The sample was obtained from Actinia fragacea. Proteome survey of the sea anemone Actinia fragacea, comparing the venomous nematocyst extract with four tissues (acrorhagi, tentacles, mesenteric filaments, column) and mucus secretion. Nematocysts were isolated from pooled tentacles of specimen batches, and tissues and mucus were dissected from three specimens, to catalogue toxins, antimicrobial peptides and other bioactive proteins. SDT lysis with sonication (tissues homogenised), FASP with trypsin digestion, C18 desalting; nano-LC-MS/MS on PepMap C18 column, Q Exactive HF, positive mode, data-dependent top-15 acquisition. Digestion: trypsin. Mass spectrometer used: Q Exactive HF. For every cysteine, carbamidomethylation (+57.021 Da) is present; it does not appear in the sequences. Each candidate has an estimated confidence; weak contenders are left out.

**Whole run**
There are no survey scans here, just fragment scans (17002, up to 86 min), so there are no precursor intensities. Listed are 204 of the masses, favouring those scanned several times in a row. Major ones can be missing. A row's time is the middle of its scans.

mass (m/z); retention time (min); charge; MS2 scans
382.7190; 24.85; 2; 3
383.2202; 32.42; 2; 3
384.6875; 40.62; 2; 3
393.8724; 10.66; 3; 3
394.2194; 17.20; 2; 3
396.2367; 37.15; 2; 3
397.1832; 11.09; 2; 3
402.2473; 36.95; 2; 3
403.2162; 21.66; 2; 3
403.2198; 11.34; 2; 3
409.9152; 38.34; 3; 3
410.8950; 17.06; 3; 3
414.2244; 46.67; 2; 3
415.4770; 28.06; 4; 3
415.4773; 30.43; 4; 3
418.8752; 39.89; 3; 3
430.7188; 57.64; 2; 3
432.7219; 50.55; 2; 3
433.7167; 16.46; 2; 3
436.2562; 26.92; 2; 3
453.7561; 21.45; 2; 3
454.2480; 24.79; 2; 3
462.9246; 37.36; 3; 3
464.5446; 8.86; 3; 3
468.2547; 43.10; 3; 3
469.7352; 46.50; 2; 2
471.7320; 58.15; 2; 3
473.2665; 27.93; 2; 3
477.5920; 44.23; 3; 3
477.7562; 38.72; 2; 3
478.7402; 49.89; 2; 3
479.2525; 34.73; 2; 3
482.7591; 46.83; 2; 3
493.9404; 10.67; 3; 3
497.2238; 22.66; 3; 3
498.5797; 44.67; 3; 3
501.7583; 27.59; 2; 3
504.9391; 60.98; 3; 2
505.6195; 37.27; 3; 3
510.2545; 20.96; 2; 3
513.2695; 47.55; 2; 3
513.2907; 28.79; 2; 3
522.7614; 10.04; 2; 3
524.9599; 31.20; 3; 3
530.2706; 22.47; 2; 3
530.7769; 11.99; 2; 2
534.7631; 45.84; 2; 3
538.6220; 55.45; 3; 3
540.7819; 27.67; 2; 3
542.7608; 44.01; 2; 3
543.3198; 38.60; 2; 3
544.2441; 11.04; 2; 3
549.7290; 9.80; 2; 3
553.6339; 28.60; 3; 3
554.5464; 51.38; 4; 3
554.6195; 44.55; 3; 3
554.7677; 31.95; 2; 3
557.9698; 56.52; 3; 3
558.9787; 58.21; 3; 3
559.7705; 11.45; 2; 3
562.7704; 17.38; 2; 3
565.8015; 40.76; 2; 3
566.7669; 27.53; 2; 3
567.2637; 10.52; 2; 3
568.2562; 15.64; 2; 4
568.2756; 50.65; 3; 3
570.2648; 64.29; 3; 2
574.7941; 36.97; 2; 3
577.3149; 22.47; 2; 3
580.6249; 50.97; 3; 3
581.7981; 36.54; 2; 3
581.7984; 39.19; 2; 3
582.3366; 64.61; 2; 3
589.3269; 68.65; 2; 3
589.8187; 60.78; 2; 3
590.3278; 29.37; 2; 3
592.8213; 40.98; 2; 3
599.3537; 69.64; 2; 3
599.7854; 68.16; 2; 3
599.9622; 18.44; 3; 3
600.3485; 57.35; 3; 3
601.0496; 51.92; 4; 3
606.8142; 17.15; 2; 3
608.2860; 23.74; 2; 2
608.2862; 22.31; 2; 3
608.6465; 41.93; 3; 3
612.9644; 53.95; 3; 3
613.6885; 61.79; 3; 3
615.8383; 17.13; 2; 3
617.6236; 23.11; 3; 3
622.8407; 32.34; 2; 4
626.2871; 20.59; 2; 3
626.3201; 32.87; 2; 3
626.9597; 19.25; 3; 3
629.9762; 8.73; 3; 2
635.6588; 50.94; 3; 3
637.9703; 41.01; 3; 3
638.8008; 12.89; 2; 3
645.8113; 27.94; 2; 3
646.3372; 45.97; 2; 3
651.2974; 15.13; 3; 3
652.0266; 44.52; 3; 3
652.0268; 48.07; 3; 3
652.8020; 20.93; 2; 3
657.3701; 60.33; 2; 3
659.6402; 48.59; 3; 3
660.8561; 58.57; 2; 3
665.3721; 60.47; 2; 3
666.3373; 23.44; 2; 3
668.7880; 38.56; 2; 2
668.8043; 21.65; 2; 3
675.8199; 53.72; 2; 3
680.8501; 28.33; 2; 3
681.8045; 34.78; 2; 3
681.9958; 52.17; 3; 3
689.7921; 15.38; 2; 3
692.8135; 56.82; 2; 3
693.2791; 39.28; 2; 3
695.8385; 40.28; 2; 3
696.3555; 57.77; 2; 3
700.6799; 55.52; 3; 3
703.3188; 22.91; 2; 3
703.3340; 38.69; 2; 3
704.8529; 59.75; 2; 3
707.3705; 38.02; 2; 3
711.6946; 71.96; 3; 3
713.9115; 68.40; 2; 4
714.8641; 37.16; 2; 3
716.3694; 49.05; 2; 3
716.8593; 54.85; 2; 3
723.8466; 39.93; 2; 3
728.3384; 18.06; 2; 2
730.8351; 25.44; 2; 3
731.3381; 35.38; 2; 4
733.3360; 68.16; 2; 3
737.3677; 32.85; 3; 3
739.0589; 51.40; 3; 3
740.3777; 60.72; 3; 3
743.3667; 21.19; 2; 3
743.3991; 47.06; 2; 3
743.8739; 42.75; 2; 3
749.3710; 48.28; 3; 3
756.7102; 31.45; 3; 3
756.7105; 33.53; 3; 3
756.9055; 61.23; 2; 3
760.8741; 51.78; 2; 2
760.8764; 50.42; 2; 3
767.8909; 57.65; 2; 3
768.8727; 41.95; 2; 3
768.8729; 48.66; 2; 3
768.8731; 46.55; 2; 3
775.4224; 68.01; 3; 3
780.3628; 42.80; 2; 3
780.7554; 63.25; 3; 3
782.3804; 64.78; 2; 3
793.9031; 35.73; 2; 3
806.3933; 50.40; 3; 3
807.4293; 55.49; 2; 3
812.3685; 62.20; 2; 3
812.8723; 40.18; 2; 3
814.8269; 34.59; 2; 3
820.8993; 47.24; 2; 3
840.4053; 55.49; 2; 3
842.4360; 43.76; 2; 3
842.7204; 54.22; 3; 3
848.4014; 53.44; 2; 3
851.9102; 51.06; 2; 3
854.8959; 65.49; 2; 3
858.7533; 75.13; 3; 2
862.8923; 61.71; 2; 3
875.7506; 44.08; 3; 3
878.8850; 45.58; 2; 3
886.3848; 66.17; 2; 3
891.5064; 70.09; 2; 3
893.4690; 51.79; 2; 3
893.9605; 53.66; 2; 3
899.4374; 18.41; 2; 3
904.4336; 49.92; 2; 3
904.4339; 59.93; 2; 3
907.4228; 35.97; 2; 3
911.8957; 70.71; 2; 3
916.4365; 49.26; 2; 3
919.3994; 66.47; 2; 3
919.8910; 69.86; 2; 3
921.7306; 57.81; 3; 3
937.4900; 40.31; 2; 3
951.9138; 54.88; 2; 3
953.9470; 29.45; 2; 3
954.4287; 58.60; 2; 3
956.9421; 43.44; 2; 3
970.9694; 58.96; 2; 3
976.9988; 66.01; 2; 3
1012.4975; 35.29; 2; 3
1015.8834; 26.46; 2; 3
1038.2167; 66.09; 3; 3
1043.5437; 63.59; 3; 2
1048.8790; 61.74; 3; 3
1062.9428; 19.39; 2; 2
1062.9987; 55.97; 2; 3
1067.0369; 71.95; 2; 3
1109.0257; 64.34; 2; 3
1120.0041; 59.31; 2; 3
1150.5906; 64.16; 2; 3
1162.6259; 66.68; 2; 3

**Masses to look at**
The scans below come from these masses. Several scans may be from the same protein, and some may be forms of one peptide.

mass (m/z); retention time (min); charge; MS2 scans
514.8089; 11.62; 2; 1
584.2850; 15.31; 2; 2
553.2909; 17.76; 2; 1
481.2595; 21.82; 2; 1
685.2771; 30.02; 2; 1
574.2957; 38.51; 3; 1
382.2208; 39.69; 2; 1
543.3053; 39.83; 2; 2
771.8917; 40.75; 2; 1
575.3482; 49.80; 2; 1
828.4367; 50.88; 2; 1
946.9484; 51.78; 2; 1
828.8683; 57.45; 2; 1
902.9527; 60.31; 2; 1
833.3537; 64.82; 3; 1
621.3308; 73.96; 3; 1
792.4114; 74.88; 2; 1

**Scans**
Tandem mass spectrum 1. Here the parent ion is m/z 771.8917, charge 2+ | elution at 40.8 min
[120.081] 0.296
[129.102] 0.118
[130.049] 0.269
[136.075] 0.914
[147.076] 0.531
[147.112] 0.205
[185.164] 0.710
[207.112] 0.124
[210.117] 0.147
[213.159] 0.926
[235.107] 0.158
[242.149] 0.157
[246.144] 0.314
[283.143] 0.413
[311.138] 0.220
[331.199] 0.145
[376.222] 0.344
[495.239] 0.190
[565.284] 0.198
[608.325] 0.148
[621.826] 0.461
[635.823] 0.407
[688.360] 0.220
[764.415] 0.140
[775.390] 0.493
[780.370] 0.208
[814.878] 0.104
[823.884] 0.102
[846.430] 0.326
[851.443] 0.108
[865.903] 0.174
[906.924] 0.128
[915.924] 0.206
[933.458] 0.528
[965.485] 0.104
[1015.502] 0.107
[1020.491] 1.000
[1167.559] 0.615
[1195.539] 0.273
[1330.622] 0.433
Call: VLYFSSASGNQEIK
P(correct): 99%
Explained peaks:
[120.081] 0.296 [immonium F]
[129.102] 0.118 [y1-H2O]
[130.049] 0.269 [?]
[136.075] 0.914 [immonium Y]
[147.076] 0.531 [?]
[147.112] 0.205 [y1]
[185.164] 0.710 [a2]
[207.112] 0.124 [internal-FS-CO]
[210.117] 0.147 [?]
[213.159] 0.926 [b2]
[235.107] 0.158 [internal-FS]
[242.149] 0.157 [?]
[246.144] 0.314 [?]
[283.143] 0.413 [internal-YF-CO]
[311.138] 0.220 [internal-YF]
[331.199] 0.145 [?]
[376.222] 0.344 [b3]
[495.239] 0.190 [?]
[565.284] 0.198 [?]
[608.325] 0.148 [?]
[621.826] 0.461 [?]
[635.823] 0.407 [?]
[688.360] 0.220 [y6]
[764.415] 0.140 [?]
[775.390] 0.493 [y7]
[780.370] 0.208 [?]
[814.878] 0.104 [?]
[823.884] 0.102 [?]
[846.430] 0.326 [y8]
[851.443] 0.108 [?]
[865.903] 0.174 [?]
[906.924] 0.128 [?]
[915.924] 0.206 [?]
[933.458] 0.528 [y9]
[965.485] 0.104 [?]
[1015.502] 0.107 [?]
[1020.491] 1.000 [y10]
[1167.559] 0.615 [y11]
[1195.539] 0.273 [?]
[1330.622] 0.433 [y12]

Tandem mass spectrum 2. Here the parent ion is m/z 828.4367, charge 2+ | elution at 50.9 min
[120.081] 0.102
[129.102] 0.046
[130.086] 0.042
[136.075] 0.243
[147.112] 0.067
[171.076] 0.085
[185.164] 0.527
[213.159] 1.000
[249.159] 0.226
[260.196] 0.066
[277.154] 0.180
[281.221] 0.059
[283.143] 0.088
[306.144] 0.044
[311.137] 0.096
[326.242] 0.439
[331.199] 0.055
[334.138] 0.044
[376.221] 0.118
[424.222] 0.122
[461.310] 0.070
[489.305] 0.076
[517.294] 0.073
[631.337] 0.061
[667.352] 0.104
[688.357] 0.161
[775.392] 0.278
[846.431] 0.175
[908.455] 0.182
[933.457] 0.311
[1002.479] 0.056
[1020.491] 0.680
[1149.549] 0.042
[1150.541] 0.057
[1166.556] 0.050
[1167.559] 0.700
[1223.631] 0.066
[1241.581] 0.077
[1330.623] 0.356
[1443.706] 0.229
Against scan 1, this peptide measures about 113.09 Da heavier. The peaks in common include scan 1's y1, y6, y7, y8, y9, y10, y11 and y12. Moved by the same mass: scan 1's b2 to 326.242 (b3 here), b3 to 489.305 (b4 here).
Call: IVLYFSSASGNQEIK
P(correct): 99%
Explained peaks:
[120.081] 0.102 [immonium F]
[129.102] 0.046 [y1-H2O]
[130.086] 0.042 [y1-NH3]
[136.075] 0.243 [immonium Y]
[147.112] 0.067 [y1]
[171.076] 0.085 [?]
[185.164] 0.527 [a2]
[213.159] 1.000 [b2]
[249.159] 0.226 [internal-LY-CO]
[260.196] 0.066 [y2]
[277.154] 0.180 [internal-LY]
[281.221] 0.059 [?]
[283.143] 0.088 [internal-YF-CO]
[306.144] 0.044 [?]
[311.137] 0.096 [internal-YF]
[326.242] 0.439 [b3]
[331.199] 0.055 [?]
[334.138] 0.044 [?]
[376.221] 0.118 [internal-VLY]
[424.222] 0.122 [internal-LYF]
[461.310] 0.070 [a4]
[489.305] 0.076 [b4]
[517.294] 0.073 [y4]
[631.337] 0.061 [y5]
[667.352] 0.104 [?]
[688.357] 0.161 [y6]
[775.392] 0.278 [y7]
[846.431] 0.175 [y8]
[908.455] 0.182 [?]
[933.457] 0.311 [y9]
[1002.479] 0.056 [y10-H2O]
[1020.491] 0.680 [y10]
[1149.549] 0.042 [y11-H2O]
[1150.541] 0.057 [y11-NH3]
[1166.556] 0.050 [?]
[1167.559] 0.700 [y11]
[1223.631] 0.066 [?]
[1241.581] 0.077 [?]
[1330.623] 0.356 [y12]
[1443.706] 0.229 [y13]

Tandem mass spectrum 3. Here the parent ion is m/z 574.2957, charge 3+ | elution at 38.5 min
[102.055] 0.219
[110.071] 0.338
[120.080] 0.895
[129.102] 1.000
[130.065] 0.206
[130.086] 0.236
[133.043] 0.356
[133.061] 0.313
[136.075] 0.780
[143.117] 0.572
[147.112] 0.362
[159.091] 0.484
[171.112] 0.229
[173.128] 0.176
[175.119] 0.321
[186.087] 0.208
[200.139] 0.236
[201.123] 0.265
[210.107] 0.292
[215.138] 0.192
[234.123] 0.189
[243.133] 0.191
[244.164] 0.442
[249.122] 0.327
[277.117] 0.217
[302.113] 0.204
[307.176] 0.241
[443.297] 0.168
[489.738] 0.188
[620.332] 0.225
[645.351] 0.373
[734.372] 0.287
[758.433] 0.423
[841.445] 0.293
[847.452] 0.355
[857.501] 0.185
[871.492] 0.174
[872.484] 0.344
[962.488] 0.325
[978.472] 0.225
Call: unidentified

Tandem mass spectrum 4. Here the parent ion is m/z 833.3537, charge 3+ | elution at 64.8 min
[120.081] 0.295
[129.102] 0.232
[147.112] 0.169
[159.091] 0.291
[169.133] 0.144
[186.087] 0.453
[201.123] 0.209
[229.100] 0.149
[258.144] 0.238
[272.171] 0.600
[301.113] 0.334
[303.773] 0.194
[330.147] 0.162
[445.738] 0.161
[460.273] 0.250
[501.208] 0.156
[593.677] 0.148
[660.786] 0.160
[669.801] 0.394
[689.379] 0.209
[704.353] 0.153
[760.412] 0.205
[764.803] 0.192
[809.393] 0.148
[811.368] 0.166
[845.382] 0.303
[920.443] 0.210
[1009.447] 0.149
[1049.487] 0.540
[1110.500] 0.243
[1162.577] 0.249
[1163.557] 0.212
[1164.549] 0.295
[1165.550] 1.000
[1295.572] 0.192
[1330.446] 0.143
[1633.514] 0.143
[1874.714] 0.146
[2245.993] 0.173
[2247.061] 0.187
Call: NADMSEDMQQDAIECATQAIEK
P(correct): 90%
Explained peaks:
[120.081] 0.295 [?]
[129.102] 0.232 [y1-H2O]
[147.112] 0.169 [y1]
[159.091] 0.291 [?]
[169.133] 0.144 [?]
[186.087] 0.453 [b2]
[201.123] 0.209 [?]
[229.100] 0.149 [?]
[258.144] 0.238 [y2-H2O]
[272.171] 0.600 [?]
[301.113] 0.334 [b3]
[303.773] 0.194 [?]
[330.147] 0.162 [?]
[445.738] 0.161 [?]
[460.273] 0.250 [y4]
[501.208] 0.156 [?]
[593.677] 0.148 [?]
[660.786] 0.160 [?]
[669.801] 0.394 [?]
[689.379] 0.209 [y6]
[704.353] 0.153 [?]
[760.412] 0.205 [y7]
[764.803] 0.192 [?]
[809.393] 0.148 [?]
[811.368] 0.166 [?]
[845.382] 0.303 [?]
[920.443] 0.210 [y8]
[1009.447] 0.149 [?]
[1049.487] 0.540 [y9]
[1110.500] 0.243 [?]
[1162.577] 0.249 [y10]
[1163.557] 0.212 [?]
[1164.549] 0.295 [?]
[1165.550] 1.000 [?]
[1295.572] 0.192 [?]
[1330.446] 0.143 [?]
[1633.514] 0.143 [?]
[1874.714] 0.146 [?]
[2245.993] 0.173 [?]
[2247.061] 0.187 [?]

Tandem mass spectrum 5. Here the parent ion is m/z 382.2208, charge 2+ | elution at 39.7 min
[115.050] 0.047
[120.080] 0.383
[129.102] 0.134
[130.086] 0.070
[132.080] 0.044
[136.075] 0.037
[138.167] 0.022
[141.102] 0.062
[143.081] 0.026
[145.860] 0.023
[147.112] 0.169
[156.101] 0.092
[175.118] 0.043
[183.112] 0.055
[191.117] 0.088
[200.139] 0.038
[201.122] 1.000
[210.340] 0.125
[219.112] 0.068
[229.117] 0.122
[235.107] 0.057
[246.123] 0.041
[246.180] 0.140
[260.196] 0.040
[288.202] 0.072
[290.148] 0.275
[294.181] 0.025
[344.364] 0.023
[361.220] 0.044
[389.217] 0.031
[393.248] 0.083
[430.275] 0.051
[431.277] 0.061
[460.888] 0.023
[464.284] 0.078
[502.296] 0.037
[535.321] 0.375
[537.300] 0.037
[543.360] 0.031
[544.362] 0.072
Call: DIAAFVK
P(correct): 98%
Explained peaks:
[115.050] 0.047 [?]
[120.080] 0.383 [immonium F]
[129.102] 0.134 [y1-H2O]
[130.086] 0.070 [y1-NH3]
[132.080] 0.044 [?]
[136.075] 0.037 [?]
[138.167] 0.022 [?]
[141.102] 0.062 [?]
[143.081] 0.026 [internal-AA]
[145.860] 0.023 [?]
[147.112] 0.169 [y1]
[156.101] 0.092 [?]
[175.118] 0.043 [?]
[183.112] 0.055 [?]
[191.117] 0.088 [internal-AF-CO]
[200.139] 0.038 [?]
[201.122] 1.000 [a2]
[210.340] 0.125 [?]
[219.112] 0.068 [internal-AF]
[229.117] 0.122 [b2]
[235.107] 0.057 [?]
[246.123] 0.041 [?]
[246.180] 0.140 [y2]
[260.196] 0.040 [?]
[288.202] 0.072 [?]
[290.148] 0.275 [internal-AAF]
[294.181] 0.025 [?]
[344.364] 0.023 [?]
[361.220] 0.044 [?]
[389.217] 0.031 [internal-AAFV]
[393.248] 0.083 [y3]
[430.275] 0.051 [?]
[431.277] 0.061 [?]
[460.888] 0.023 [?]
[464.284] 0.078 [y4]
[502.296] 0.037 [?]
[535.321] 0.375 [y5]
[537.300] 0.037 [?]
[543.360] 0.031 [?]
[544.362] 0.072 [?]

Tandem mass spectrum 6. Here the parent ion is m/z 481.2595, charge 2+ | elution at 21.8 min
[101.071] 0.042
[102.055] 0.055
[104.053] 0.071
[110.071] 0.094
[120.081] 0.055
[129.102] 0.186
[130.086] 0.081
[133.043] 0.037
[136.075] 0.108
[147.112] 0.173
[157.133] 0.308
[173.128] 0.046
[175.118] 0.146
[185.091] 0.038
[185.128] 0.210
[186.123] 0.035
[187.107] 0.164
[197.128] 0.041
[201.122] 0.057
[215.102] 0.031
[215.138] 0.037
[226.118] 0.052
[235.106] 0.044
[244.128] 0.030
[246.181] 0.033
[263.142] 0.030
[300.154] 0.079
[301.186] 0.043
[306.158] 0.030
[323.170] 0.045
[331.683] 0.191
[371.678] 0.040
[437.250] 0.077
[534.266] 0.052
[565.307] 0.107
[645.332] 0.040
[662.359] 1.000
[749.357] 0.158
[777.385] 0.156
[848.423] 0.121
Call: LADPQYVR
P(correct): 99%
Explained peaks:
[101.071] 0.042 [immonium Q]
[102.055] 0.055 [?]
[104.053] 0.071 [?]
[110.071] 0.094 [?]
[120.081] 0.055 [?]
[129.102] 0.186 [?]
[130.086] 0.081 [?]
[133.043] 0.037 [?]
[136.075] 0.108 [immonium Y]
[147.112] 0.173 [?]
[157.133] 0.308 [a2]
[173.128] 0.046 [?]
[175.118] 0.146 [y1]
[185.091] 0.038 [?]
[185.128] 0.210 [b2]
[186.123] 0.035 [?]
[187.107] 0.164 [?]
[197.128] 0.041 [?]
[201.122] 0.057 [?]
[215.102] 0.031 [?]
[215.138] 0.037 [?]
[226.118] 0.052 [internal-PQ]
[235.106] 0.044 [?]
[244.128] 0.030 [?]
[246.181] 0.033 [?]
[263.142] 0.030 [?]
[300.154] 0.079 [b3]
[301.186] 0.043 [?]
[306.158] 0.030 [?]
[323.170] 0.045 [y5-NH3(2+)]
[331.683] 0.191 [y5(2+)]
[371.678] 0.040 [?]
[437.250] 0.077 [y3]
[534.266] 0.052 [?]
[565.307] 0.107 [y4]
[645.332] 0.040 [y5-NH3]
[662.359] 1.000 [y5]
[749.357] 0.158 [?]
[777.385] 0.156 [y6]
[848.423] 0.121 [y7]

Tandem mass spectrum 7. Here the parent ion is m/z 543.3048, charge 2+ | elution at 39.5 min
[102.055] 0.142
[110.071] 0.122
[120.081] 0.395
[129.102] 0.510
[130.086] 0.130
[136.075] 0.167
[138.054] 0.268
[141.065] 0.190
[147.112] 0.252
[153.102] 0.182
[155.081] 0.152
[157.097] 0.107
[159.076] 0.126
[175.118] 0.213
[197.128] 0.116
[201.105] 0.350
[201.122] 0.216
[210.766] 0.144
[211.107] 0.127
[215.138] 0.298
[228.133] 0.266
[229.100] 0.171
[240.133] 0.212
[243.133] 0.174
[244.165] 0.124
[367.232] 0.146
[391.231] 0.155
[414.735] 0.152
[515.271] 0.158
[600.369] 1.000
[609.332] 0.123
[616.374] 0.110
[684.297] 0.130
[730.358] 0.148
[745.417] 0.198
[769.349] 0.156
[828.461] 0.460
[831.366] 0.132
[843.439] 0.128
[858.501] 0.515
Call: GTVPMPGLVSK
P(correct): 90%
Explained peaks:
[102.055] 0.142 [?]
[110.071] 0.122 [?]
[120.081] 0.395 [?]
[129.102] 0.510 [y1-H2O]
[130.086] 0.130 [y1-NH3]
[136.075] 0.167 [?]
[138.054] 0.268 [?]
[141.065] 0.190 [b2-H2O]
[147.112] 0.252 [y1]
[153.102] 0.182 [?]
[155.081] 0.152 [?]
[157.097] 0.107 [?]
[159.076] 0.126 [b2]
[175.118] 0.213 [?]
[197.128] 0.116 [?]
[201.105] 0.350 [?]
[201.122] 0.216 [?]
[210.766] 0.144 [?]
[211.107] 0.127 [?]
[215.138] 0.298 [?]
[228.133] 0.266 [?]
[229.100] 0.171 [?]
[240.133] 0.212 [b3-H2O]
[243.133] 0.174 [?]
[244.165] 0.124 [?]
[367.232] 0.146 [internal-PGLV]
[391.231] 0.155 [?]
[414.735] 0.152 [y8(2+)]
[515.271] 0.158 [?]
[600.369] 1.000 [y6]
[609.332] 0.123 [?]
[616.374] 0.110 [?]
[684.297] 0.130 [?]
[730.358] 0.148 [?]
[745.417] 0.198 [?]
[769.349] 0.156 [?]
[828.461] 0.460 [y8]
[831.366] 0.132 [?]
[843.439] 0.128 [?]
[858.501] 0.515 [?]

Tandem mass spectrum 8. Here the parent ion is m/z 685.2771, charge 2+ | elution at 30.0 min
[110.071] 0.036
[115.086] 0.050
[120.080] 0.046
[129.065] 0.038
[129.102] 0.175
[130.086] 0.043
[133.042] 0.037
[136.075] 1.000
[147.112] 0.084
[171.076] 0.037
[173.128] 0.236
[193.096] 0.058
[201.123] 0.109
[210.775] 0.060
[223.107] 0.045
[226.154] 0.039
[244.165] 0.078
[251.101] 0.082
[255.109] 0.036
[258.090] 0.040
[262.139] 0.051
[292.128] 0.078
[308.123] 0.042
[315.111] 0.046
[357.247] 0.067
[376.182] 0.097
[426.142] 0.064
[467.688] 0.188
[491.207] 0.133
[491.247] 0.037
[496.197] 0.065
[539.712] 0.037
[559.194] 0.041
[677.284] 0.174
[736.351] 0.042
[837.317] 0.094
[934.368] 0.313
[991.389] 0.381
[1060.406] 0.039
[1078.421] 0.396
Call: no reliable match

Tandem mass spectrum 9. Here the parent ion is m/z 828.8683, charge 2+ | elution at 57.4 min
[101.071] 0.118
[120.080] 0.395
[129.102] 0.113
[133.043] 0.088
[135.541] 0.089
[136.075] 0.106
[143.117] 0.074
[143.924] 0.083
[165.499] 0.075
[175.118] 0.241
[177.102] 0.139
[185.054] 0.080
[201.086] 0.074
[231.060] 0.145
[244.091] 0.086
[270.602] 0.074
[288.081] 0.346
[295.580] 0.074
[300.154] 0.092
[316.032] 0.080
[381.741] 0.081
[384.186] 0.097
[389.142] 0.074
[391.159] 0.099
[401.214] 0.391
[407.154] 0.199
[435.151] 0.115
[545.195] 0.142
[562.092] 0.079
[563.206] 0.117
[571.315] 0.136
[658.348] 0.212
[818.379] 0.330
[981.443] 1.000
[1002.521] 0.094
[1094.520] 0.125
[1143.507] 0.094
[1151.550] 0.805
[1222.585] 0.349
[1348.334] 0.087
Call: DDGFAGIYCSGLPER
P(correct): 99%
Explained peaks:
[101.071] 0.118 [?]
[120.080] 0.395 [immonium F]
[129.102] 0.113 [?]
[133.043] 0.088 [immonium C(cam)]
[135.541] 0.089 [?]
[136.075] 0.106 [immonium Y]
[143.117] 0.074 [?]
[143.924] 0.083 [?]
[165.499] 0.075 [?]
[175.118] 0.241 [y1]
[177.102] 0.139 [?]
[185.054] 0.080 [?]
[201.086] 0.074 [?]
[231.060] 0.145 [b2]
[244.091] 0.086 [?]
[270.602] 0.074 [?]
[288.081] 0.346 [b3]
[295.580] 0.074 [?]
[300.154] 0.092 [?]
[316.032] 0.080 [?]
[381.741] 0.081 [?]
[384.186] 0.097 [y3-NH3]
[389.142] 0.074 [?]
[391.159] 0.099 [internal-DGFA]
[401.214] 0.391 [y3]
[407.154] 0.199 [a4]
[435.151] 0.115 [b4]
[545.195] 0.142 [b6-H2O]
[562.092] 0.079 [?]
[563.206] 0.117 [b6]
[571.315] 0.136 [y5]
[658.348] 0.212 [y6]
[818.379] 0.330 [y7]
[981.443] 1.000 [y8]
[1002.521] 0.094 [?]
[1094.520] 0.125 [y9]
[1143.507] 0.094 [?]
[1151.550] 0.805 [y10]
[1222.585] 0.349 [y11]
[1348.334] 0.087 [?]

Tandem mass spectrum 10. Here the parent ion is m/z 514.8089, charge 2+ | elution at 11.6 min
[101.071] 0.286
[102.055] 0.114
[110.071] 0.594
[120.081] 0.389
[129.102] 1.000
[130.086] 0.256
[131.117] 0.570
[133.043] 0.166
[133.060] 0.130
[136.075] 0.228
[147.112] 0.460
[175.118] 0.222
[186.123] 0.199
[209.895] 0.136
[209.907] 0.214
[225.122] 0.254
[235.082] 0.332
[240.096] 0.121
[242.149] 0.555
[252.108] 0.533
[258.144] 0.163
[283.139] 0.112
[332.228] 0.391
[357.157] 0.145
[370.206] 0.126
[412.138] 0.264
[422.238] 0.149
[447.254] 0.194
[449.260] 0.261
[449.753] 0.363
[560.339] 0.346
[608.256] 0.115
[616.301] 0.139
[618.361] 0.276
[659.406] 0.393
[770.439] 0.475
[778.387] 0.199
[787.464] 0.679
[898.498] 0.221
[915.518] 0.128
Call: IQQVLDGKK
P(correct): 99%
Explained peaks:
[101.071] 0.286 [immonium Q]
[102.055] 0.114 [?]
[110.071] 0.594 [?]
[120.081] 0.389 [?]
[129.102] 1.000 [y1-H2O]
[130.086] 0.256 [y1-NH3]
[131.117] 0.570 [?]
[133.043] 0.166 [?]
[133.060] 0.130 [?]
[136.075] 0.228 [?]
[147.112] 0.460 [y1]
[175.118] 0.222 [?]
[186.123] 0.199 [internal-GK]
[209.895] 0.136 [?]
[209.907] 0.214 [?]
[225.122] 0.254 [b2-NH3]
[235.082] 0.332 [?]
[240.096] 0.121 [?]
[242.149] 0.555 [b2]
[252.108] 0.533 [?]
[258.144] 0.163 [?]
[283.139] 0.112 [?]
[332.228] 0.391 [y3]
[357.157] 0.145 [?]
[370.206] 0.126 [b3]
[412.138] 0.264 [?]
[422.238] 0.149 [?]
[447.254] 0.194 [y4]
[449.260] 0.261 [y8-H2O(2+)]
[449.753] 0.363 [y8-NH3(2+)]
[560.339] 0.346 [y5]
[608.256] 0.115 [?]
[616.301] 0.139 [?]
[618.361] 0.276 [?]
[659.406] 0.393 [y6]
[770.439] 0.475 [y7-NH3]
[778.387] 0.199 [?]
[787.464] 0.679 [y7]
[898.498] 0.221 [y8-NH3]
[915.518] 0.128 [y8]
Apparently also in the isolation window: NHCPVFQK (2+, m/z 515.25): 252.108 (b2) | 412.138 (b3) | 422.238 (y3) | 608.256 (b5) | 618.361 (y5) | 778.387 (y6)

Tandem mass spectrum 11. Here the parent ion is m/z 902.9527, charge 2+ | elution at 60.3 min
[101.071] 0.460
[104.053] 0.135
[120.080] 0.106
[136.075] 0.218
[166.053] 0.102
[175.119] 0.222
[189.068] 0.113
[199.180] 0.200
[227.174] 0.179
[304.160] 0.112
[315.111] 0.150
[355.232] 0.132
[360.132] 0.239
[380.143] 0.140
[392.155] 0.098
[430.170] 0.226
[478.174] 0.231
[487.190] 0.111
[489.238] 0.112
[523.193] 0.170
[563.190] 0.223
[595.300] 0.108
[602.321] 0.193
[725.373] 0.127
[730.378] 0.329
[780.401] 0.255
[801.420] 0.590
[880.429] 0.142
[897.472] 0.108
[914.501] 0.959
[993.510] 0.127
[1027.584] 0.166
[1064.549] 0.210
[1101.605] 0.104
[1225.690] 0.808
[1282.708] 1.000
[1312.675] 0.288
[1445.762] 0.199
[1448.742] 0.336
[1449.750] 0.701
Call: MGGNYGPTILAQLNAER
P(correct): 99%
Explained peaks:
[101.071] 0.460 [immonium Q]
[104.053] 0.135 [immonium M]
[120.080] 0.106 [?]
[136.075] 0.218 [immonium Y]
[166.053] 0.102 [?]
[175.119] 0.222 [y1]
[189.068] 0.113 [b2]
[199.180] 0.200 [internal-IL-CO]
[227.174] 0.179 [internal-IL]
[304.160] 0.112 [y2]
[315.111] 0.150 [?]
[355.232] 0.132 [?]
[360.132] 0.239 [b4]
[380.143] 0.140 [?]
[392.155] 0.098 [internal-GGNY]
[430.170] 0.226 [?]
[478.174] 0.231 [?]
[487.190] 0.111 [?]
[489.238] 0.112 [y4]
[523.193] 0.170 [b5]
[563.190] 0.223 [b6-NH3]
[595.300] 0.108 [?]
[602.321] 0.193 [y5]
[725.373] 0.127 [?]
[730.378] 0.329 [y6]
[780.401] 0.255 [y14(2+)]
[801.420] 0.590 [y7]
[880.429] 0.142 [?]
[897.472] 0.108 [y8-NH3]
[914.501] 0.959 [y8]
[993.510] 0.127 [?]
[1027.584] 0.166 [y9]
[1064.549] 0.210 [?]
[1101.605] 0.104 [?]
[1225.690] 0.808 [y11]
[1282.708] 1.000 [y12]
[1312.675] 0.288 [?]
[1445.762] 0.199 [y13]
[1448.742] 0.336 [?]
[1449.750] 0.701 [?]

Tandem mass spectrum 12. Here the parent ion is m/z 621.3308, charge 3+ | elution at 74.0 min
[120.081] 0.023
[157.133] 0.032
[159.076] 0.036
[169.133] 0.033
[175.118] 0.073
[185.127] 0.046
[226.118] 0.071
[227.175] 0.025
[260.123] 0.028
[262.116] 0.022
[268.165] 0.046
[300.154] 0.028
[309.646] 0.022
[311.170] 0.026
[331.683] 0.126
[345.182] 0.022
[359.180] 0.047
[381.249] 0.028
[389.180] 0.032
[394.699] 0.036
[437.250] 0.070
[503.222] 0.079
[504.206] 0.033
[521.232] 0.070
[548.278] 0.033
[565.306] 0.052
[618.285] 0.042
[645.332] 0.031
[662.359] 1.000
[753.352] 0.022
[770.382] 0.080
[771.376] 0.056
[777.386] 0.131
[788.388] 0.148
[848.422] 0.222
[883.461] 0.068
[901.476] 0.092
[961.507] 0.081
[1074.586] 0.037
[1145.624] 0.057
Against scan 6, the neutral mass is about 900.47 Da heavier. Recurring here: that scan's y1, y3, y4, y5, y5(2+), y6 and y7.
Call: TGTFNPVALLADPQYVR
P(correct): 99%
Explained peaks:
[120.081] 0.023 [immonium F]
[157.133] 0.032 [internal-AL-CO]
[159.076] 0.036 [b2]
[169.133] 0.033 [?]
[175.118] 0.073 [y1]
[185.127] 0.046 [internal-AL]
[226.118] 0.071 [internal-PQ]
[227.175] 0.025 [internal-LL]
[260.123] 0.028 [b3]
[262.116] 0.022 [internal-FN]
[268.165] 0.046 [internal-PVA]
[300.154] 0.028 [internal-LAD]
[309.646] 0.022 [?]
[311.170] 0.026 [internal-NPV]
[331.683] 0.126 [y5(2+)]
[345.182] 0.022 [?]
[359.180] 0.047 [?]
[381.249] 0.028 [internal-PVAL]
[389.180] 0.032 [b4-H2O]
[394.699] 0.036 [?]
[437.250] 0.070 [y3]
[503.222] 0.079 [b5-H2O]
[504.206] 0.033 [b5-NH3]
[521.232] 0.070 [b5]
[548.278] 0.033 [y4-NH3]
[565.306] 0.052 [y4]
[618.285] 0.042 [b6]
[645.332] 0.031 [y5-NH3]
[662.359] 1.000 [y5]
[753.352] 0.022 [?]
[770.382] 0.080 [b8-H2O]
[771.376] 0.056 [?]
[777.386] 0.131 [y6]
[788.388] 0.148 [b8]
[848.422] 0.222 [y7]
[883.461] 0.068 [b9-H2O]
[901.476] 0.092 [b9]
[961.507] 0.081 [y8]
[1074.586] 0.037 [y9]
[1145.624] 0.057 [y10]

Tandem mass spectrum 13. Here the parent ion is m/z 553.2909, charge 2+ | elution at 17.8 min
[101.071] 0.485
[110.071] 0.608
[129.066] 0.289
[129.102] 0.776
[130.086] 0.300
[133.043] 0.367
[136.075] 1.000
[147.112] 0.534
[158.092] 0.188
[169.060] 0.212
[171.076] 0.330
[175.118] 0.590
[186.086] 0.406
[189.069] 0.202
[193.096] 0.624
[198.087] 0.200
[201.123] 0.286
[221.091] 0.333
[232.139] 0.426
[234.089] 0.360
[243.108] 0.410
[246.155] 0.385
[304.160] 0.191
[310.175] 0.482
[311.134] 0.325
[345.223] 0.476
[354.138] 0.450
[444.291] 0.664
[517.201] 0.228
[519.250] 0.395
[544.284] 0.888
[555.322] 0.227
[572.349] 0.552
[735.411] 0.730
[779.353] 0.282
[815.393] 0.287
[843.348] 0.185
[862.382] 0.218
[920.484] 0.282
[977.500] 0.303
Call: QGGQYQVVAR
P(correct): 99%
Explained peaks:
[101.071] 0.485 [a1]
[110.071] 0.608 [?]
[129.066] 0.289 [?]
[129.102] 0.776 [?]
[130.086] 0.300 [?]
[133.043] 0.367 [?]
[136.075] 1.000 [immonium Y]
[147.112] 0.534 [?]
[158.092] 0.188 [a2]
[169.060] 0.212 [b2-NH3]
[171.076] 0.330 [?]
[175.118] 0.590 [y1]
[186.086] 0.406 [b2]
[189.069] 0.202 [?]
[193.096] 0.624 [?]
[198.087] 0.200 [?]
[201.123] 0.286 [?]
[221.091] 0.333 [?]
[232.139] 0.426 [?]
[234.089] 0.360 [?]
[243.108] 0.410 [b3]
[246.155] 0.385 [y2]
[304.160] 0.191 [?]
[310.175] 0.482 [?]
[311.134] 0.325 [?]
[345.223] 0.476 [y3]
[354.138] 0.450 [b4-NH3]
[444.291] 0.664 [y4]
[517.201] 0.228 [b5-NH3]
[519.250] 0.395 [internal-QYQV]
[544.284] 0.888 [p-H2O(2+)]
[555.322] 0.227 [y5-NH3]
[572.349] 0.552 [y5]
[735.411] 0.730 [y6]
[779.353] 0.282 [?]
[815.393] 0.287 [?]
[843.348] 0.185 [?]
[862.382] 0.218 [?]
[920.484] 0.282 [y8]
[977.500] 0.303 [?]

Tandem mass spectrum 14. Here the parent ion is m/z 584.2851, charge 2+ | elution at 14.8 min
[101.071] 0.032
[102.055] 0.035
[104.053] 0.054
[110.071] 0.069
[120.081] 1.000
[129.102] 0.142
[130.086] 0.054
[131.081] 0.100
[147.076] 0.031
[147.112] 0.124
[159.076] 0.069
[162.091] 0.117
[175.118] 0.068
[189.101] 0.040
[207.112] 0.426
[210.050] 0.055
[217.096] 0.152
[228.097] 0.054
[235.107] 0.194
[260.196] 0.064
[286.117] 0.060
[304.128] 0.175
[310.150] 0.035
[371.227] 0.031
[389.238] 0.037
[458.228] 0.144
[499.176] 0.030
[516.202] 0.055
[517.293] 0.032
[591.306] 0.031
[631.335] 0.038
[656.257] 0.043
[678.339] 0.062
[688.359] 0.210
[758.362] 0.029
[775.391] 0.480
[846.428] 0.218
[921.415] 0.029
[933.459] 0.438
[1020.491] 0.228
Against scan 1, this peptide measures about 375.21 Da lighter. The peaks in common include scan 1's y1, y6, y7, y8, y9 and y10.
Call: FSSASGNQEIK
P(correct): 99%
Explained peaks:
[101.071] 0.032 [immonium Q]
[102.055] 0.035 [immonium E]
[104.053] 0.054 [?]
[110.071] 0.069 [?]
[120.081] 1.000 [immonium F]
[129.102] 0.142 [y1-H2O]
[130.086] 0.054 [y1-NH3]
[131.081] 0.100 [internal-SA-CO]
[147.076] 0.031 [?]
[147.112] 0.124 [y1]
[159.076] 0.069 [internal-SA]
[162.091] 0.117 [?]
[175.118] 0.068 [?]
[189.101] 0.040 [?]
[207.112] 0.426 [a2]
[210.050] 0.055 [?]
[217.096] 0.152 [b2-H2O]
[228.097] 0.054 [?]
[235.107] 0.194 [b2]
[260.196] 0.064 [y2]
[286.117] 0.060 [?]
[304.128] 0.175 [b3-H2O]
[310.150] 0.035 [?]
[371.227] 0.031 [y3-H2O]
[389.238] 0.037 [y3]
[458.228] 0.144 [y9-H2O(2+)]
[499.176] 0.030 [?]
[516.202] 0.055 [?]
[517.293] 0.032 [y4]
[591.306] 0.031 [?]
[631.335] 0.038 [y5]
[656.257] 0.043 [?]
[678.339] 0.062 [?]
[688.359] 0.210 [y6]
[758.362] 0.029 [y7-NH3]
[775.391] 0.480 [y7]
[846.428] 0.218 [y8]
[921.415] 0.029 [?]
[933.459] 0.438 [y9]
[1020.491] 0.228 [y10]

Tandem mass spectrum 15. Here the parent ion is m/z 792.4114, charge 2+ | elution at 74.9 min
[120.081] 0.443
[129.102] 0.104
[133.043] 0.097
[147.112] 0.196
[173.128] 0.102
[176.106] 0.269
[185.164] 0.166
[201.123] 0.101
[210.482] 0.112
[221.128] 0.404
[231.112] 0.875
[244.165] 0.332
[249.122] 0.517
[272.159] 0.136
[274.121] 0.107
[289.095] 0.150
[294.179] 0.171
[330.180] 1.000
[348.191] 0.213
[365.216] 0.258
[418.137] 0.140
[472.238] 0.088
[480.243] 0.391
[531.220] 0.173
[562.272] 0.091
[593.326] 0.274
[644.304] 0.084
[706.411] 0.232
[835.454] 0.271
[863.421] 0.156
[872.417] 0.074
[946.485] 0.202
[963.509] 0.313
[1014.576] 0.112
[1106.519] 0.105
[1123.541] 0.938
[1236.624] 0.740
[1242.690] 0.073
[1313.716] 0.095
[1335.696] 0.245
Call: FTVLCQELLDAFK
P(correct): 99%
Explained peaks:
[120.081] 0.443 [immonium F]
[129.102] 0.104 [y1-H2O]
[133.043] 0.097 [immonium C(cam)]
[147.112] 0.196 [y1]
[173.128] 0.102 [internal-TV-CO]
[176.106] 0.269 [?]
[185.164] 0.166 [?]
[201.123] 0.101 [internal-TV]
[210.482] 0.112 [?]
[221.128] 0.404 [a2]
[231.112] 0.875 [b2-H2O]
[244.165] 0.332 [?]
[249.122] 0.517 [b2]
[272.159] 0.136 [?]
[274.121] 0.107 [internal-LC]
[289.095] 0.150 [internal-CQ]
[294.179] 0.171 [y2]
[330.180] 1.000 [b3-H2O]
[348.191] 0.213 [b3]
[365.216] 0.258 [y3]
[418.137] 0.140 [internal-CQE]
[472.238] 0.088 [?]
[480.243] 0.391 [y4]
[531.220] 0.173 [internal-LCQE]
[562.272] 0.091 [y9(2+)]
[593.326] 0.274 [y5]
[644.304] 0.084 [?]
[706.411] 0.232 [y6]
[835.454] 0.271 [y7]
[863.421] 0.156 [?]
[872.417] 0.074 [?]
[946.485] 0.202 [y8-NH3]
[963.509] 0.313 [y8]
[1014.576] 0.112 [?]
[1106.519] 0.105 [y9-NH3]
[1123.541] 0.938 [y9]
[1236.624] 0.740 [y10]
[1242.690] 0.073 [?]
[1313.716] 0.095 [?]
[1335.696] 0.245 [y11]

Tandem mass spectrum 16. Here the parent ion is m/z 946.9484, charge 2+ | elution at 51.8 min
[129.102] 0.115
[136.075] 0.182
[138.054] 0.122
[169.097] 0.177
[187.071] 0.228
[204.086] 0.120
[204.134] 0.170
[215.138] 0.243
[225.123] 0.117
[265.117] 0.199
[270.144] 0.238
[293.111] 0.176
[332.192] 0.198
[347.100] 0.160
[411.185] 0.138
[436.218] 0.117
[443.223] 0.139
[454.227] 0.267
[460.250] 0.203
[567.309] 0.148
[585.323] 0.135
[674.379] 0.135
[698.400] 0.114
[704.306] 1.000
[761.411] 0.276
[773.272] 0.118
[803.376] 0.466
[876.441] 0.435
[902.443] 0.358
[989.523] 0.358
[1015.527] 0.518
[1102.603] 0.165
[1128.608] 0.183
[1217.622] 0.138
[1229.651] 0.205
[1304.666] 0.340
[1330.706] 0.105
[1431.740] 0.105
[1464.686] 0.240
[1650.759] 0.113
Call: ELGECSDLLDSTIQQGK
P(correct): 99%
Explained peaks:
[129.102] 0.115 [y1-H2O]
[136.075] 0.182 [?]
[138.054] 0.122 [?]
[169.097] 0.177 [?]
[187.071] 0.228 [?]
[204.086] 0.120 [?]
[204.134] 0.170 [y2]
[215.138] 0.243 [a2]
[225.123] 0.117 [b2-H2O]
[265.117] 0.199 [?]
[270.144] 0.238 [?]
[293.111] 0.176 [?]
[332.192] 0.198 [y3]
[347.100] 0.160 [internal-GEC]
[411.185] 0.138 [b4-H2O]
[436.218] 0.117 [?]
[443.223] 0.139 [y4-NH3]
[454.227] 0.267 [?]
[460.250] 0.203 [y4]
[567.309] 0.148 [?]
[585.323] 0.135 [?]
[674.379] 0.135 [y6]
[698.400] 0.114 [?]
[704.306] 1.000 [?]
[761.411] 0.276 [y7]
[773.272] 0.118 [b7-H2O]
[803.376] 0.466 [?]
[876.441] 0.435 [y8]
[902.443] 0.358 [?]
[989.523] 0.358 [y9]
[1015.527] 0.518 [?]
[1102.603] 0.165 [y10]
[1128.608] 0.183 [?]
[1217.622] 0.138 [y11]
[1229.651] 0.205 [?]
[1304.666] 0.340 [y12]
[1330.706] 0.105 [?]
[1431.740] 0.105 [?]
[1464.686] 0.240 [y13]
[1650.759] 0.113 [y15]
Apparently also in the isolation window: YEPATTTIIVVPDEESK (2+, m/z 946.48): 293.111 (b2) | 704.306 (y6) | 803.376 (y7) | 902.443 (y8) | 1015.527 (y9) | 1128.608 (y10) | 1229.651 (y11) | 1330.706 (y12)

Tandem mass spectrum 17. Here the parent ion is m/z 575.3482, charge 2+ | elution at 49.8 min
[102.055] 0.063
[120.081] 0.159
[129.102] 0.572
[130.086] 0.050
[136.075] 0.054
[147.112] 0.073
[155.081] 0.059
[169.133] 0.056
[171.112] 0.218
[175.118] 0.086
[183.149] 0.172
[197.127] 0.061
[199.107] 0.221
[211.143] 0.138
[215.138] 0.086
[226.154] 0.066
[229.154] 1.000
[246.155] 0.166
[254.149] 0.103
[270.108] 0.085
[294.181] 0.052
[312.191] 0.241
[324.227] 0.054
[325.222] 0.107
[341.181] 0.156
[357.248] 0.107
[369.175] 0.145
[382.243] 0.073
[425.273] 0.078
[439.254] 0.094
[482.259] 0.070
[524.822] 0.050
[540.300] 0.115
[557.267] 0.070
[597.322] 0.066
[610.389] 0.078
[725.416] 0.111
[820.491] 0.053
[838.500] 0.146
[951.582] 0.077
Call: TPILDGPVKPL
P(correct): 99%
Explained peaks:
[102.055] 0.063 [?]
[120.081] 0.159 [?]
[129.102] 0.572 [?]
[130.086] 0.050 [?]
[136.075] 0.054 [?]
[147.112] 0.073 [?]
[155.081] 0.059 [internal-GP]
[169.133] 0.056 [internal-PV-CO]
[171.112] 0.218 [a2]
[175.118] 0.086 [?]
[183.149] 0.172 [?]
[197.127] 0.061 [internal-PV]
[199.107] 0.221 [b2]
[211.143] 0.138 [y2-H2O]
[215.138] 0.086 [?]
[226.154] 0.066 [internal-KP]
[229.154] 1.000 [y2]
[246.155] 0.166 [?]
[254.149] 0.103 [internal-GPV]
[270.108] 0.085 [internal-DGP]
[294.181] 0.052 [b3-H2O]
[312.191] 0.241 [b3]
[324.227] 0.054 [internal-PIL]
[325.222] 0.107 [internal-PVK]
[341.181] 0.156 [?]
[357.248] 0.107 [y3]
[369.175] 0.145 [internal-DGPV]
[382.243] 0.073 [internal-GPVK]
[425.273] 0.078 [b4]
[439.254] 0.094 [internal-PILD]
[482.259] 0.070 [?]
[524.822] 0.050 [y10(2+)]
[540.300] 0.115 [b5]
[557.267] 0.070 [?]
[597.322] 0.066 [b6]
[610.389] 0.078 [y6]
[725.416] 0.111 [y7]
[820.491] 0.053 [y8-H2O]
[838.500] 0.146 [y8]
[951.582] 0.077 [y9]

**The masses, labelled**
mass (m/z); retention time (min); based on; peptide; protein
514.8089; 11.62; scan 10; IQQVLDGKK; SH3 domain-binding glutamic acid-rich-like protein (A0A6P8INB4)
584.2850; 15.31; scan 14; FSSASGNQEIK; SH3 domain-binding glutamic acid-rich-like protein (A0A6P8INB4)
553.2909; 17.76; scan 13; QGGQYQVVAR; Hemicentin-2-like (A0A6P8J0D6)
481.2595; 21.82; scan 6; LADPQYVR; Branched-chain-amino-acid aminotransferase (A0A6P8J2J0)
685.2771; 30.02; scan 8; unknown; -
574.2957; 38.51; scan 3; unknown; -
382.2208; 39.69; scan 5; DIAAFVK; Dynein light chain (A0A6P8H226)
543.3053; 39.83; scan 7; GTVPMPGLVSK; Tensin-2-like (A0A6P8HR52)
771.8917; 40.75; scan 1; VLYFSSASGNQEIK; SH3 domain-binding glutamic acid-rich-like protein (A0A6P8INB4)
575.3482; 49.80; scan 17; TPILDGPVKPL; Beta-galactosidase (A0A6P8HY59)
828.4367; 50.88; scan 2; IVLYFSSASGNQEIK; SH3 domain-binding glutamic acid-rich-like protein (A0A6P8INB4)
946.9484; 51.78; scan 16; ELGECSDLLDSTIQQGK; Tensin-2-like (A0A6P8HR52)
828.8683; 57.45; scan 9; DDGFAGIYCSGLPER; acylaminoacyl-peptidase (A0A6P8IIH6)
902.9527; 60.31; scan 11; MGGNYGPTILAQLNAER; Branched-chain-amino-acid aminotransferase (A0A6P8J2J0)
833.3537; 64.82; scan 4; NADMSEDMQQDAIECATQAIEK; Dynein light chain (A0A6P8H226)
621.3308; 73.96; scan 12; TGTFNPVALLADPQYVR; Branched-chain-amino-acid aminotransferase (A0A6P8J2J0)
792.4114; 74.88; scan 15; FTVLCQELLDAFK; Acidic mammalian chitinase-like (A0A6P8J1N3)

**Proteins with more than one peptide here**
- Scans 1, 2, 10 and 14: 4 peptides of SH3 domain-binding glutamic acid-rich-like protein (LOC116303176, A0A6P8INB4, Actinia tenebrosa). These scans cover residues 5-19 and 25-33 of its 94 residues.
- Scans 4 and 5: 2 peptides of Dynein light chain (LOC116287878, A0A6P8H226, Actinia tenebrosa). These scans cover residues 76-97 and 103-109 of its 155 residues.
- Scans 6, 11 and 12: 3 peptides of Branched-chain-amino-acid aminotransferase (LOC116306378, A0A6P8J2J0, Actinia tenebrosa). These scans cover residues 99-115 and 126-142 of its 232 residues.
- Scans 7 and 16: 2 peptides of Tensin-2-like (LOC116292063, A0A6P8HR52, Actinia tenebrosa). These scans cover residues 659-675 and 902-912 of its 1492 residues.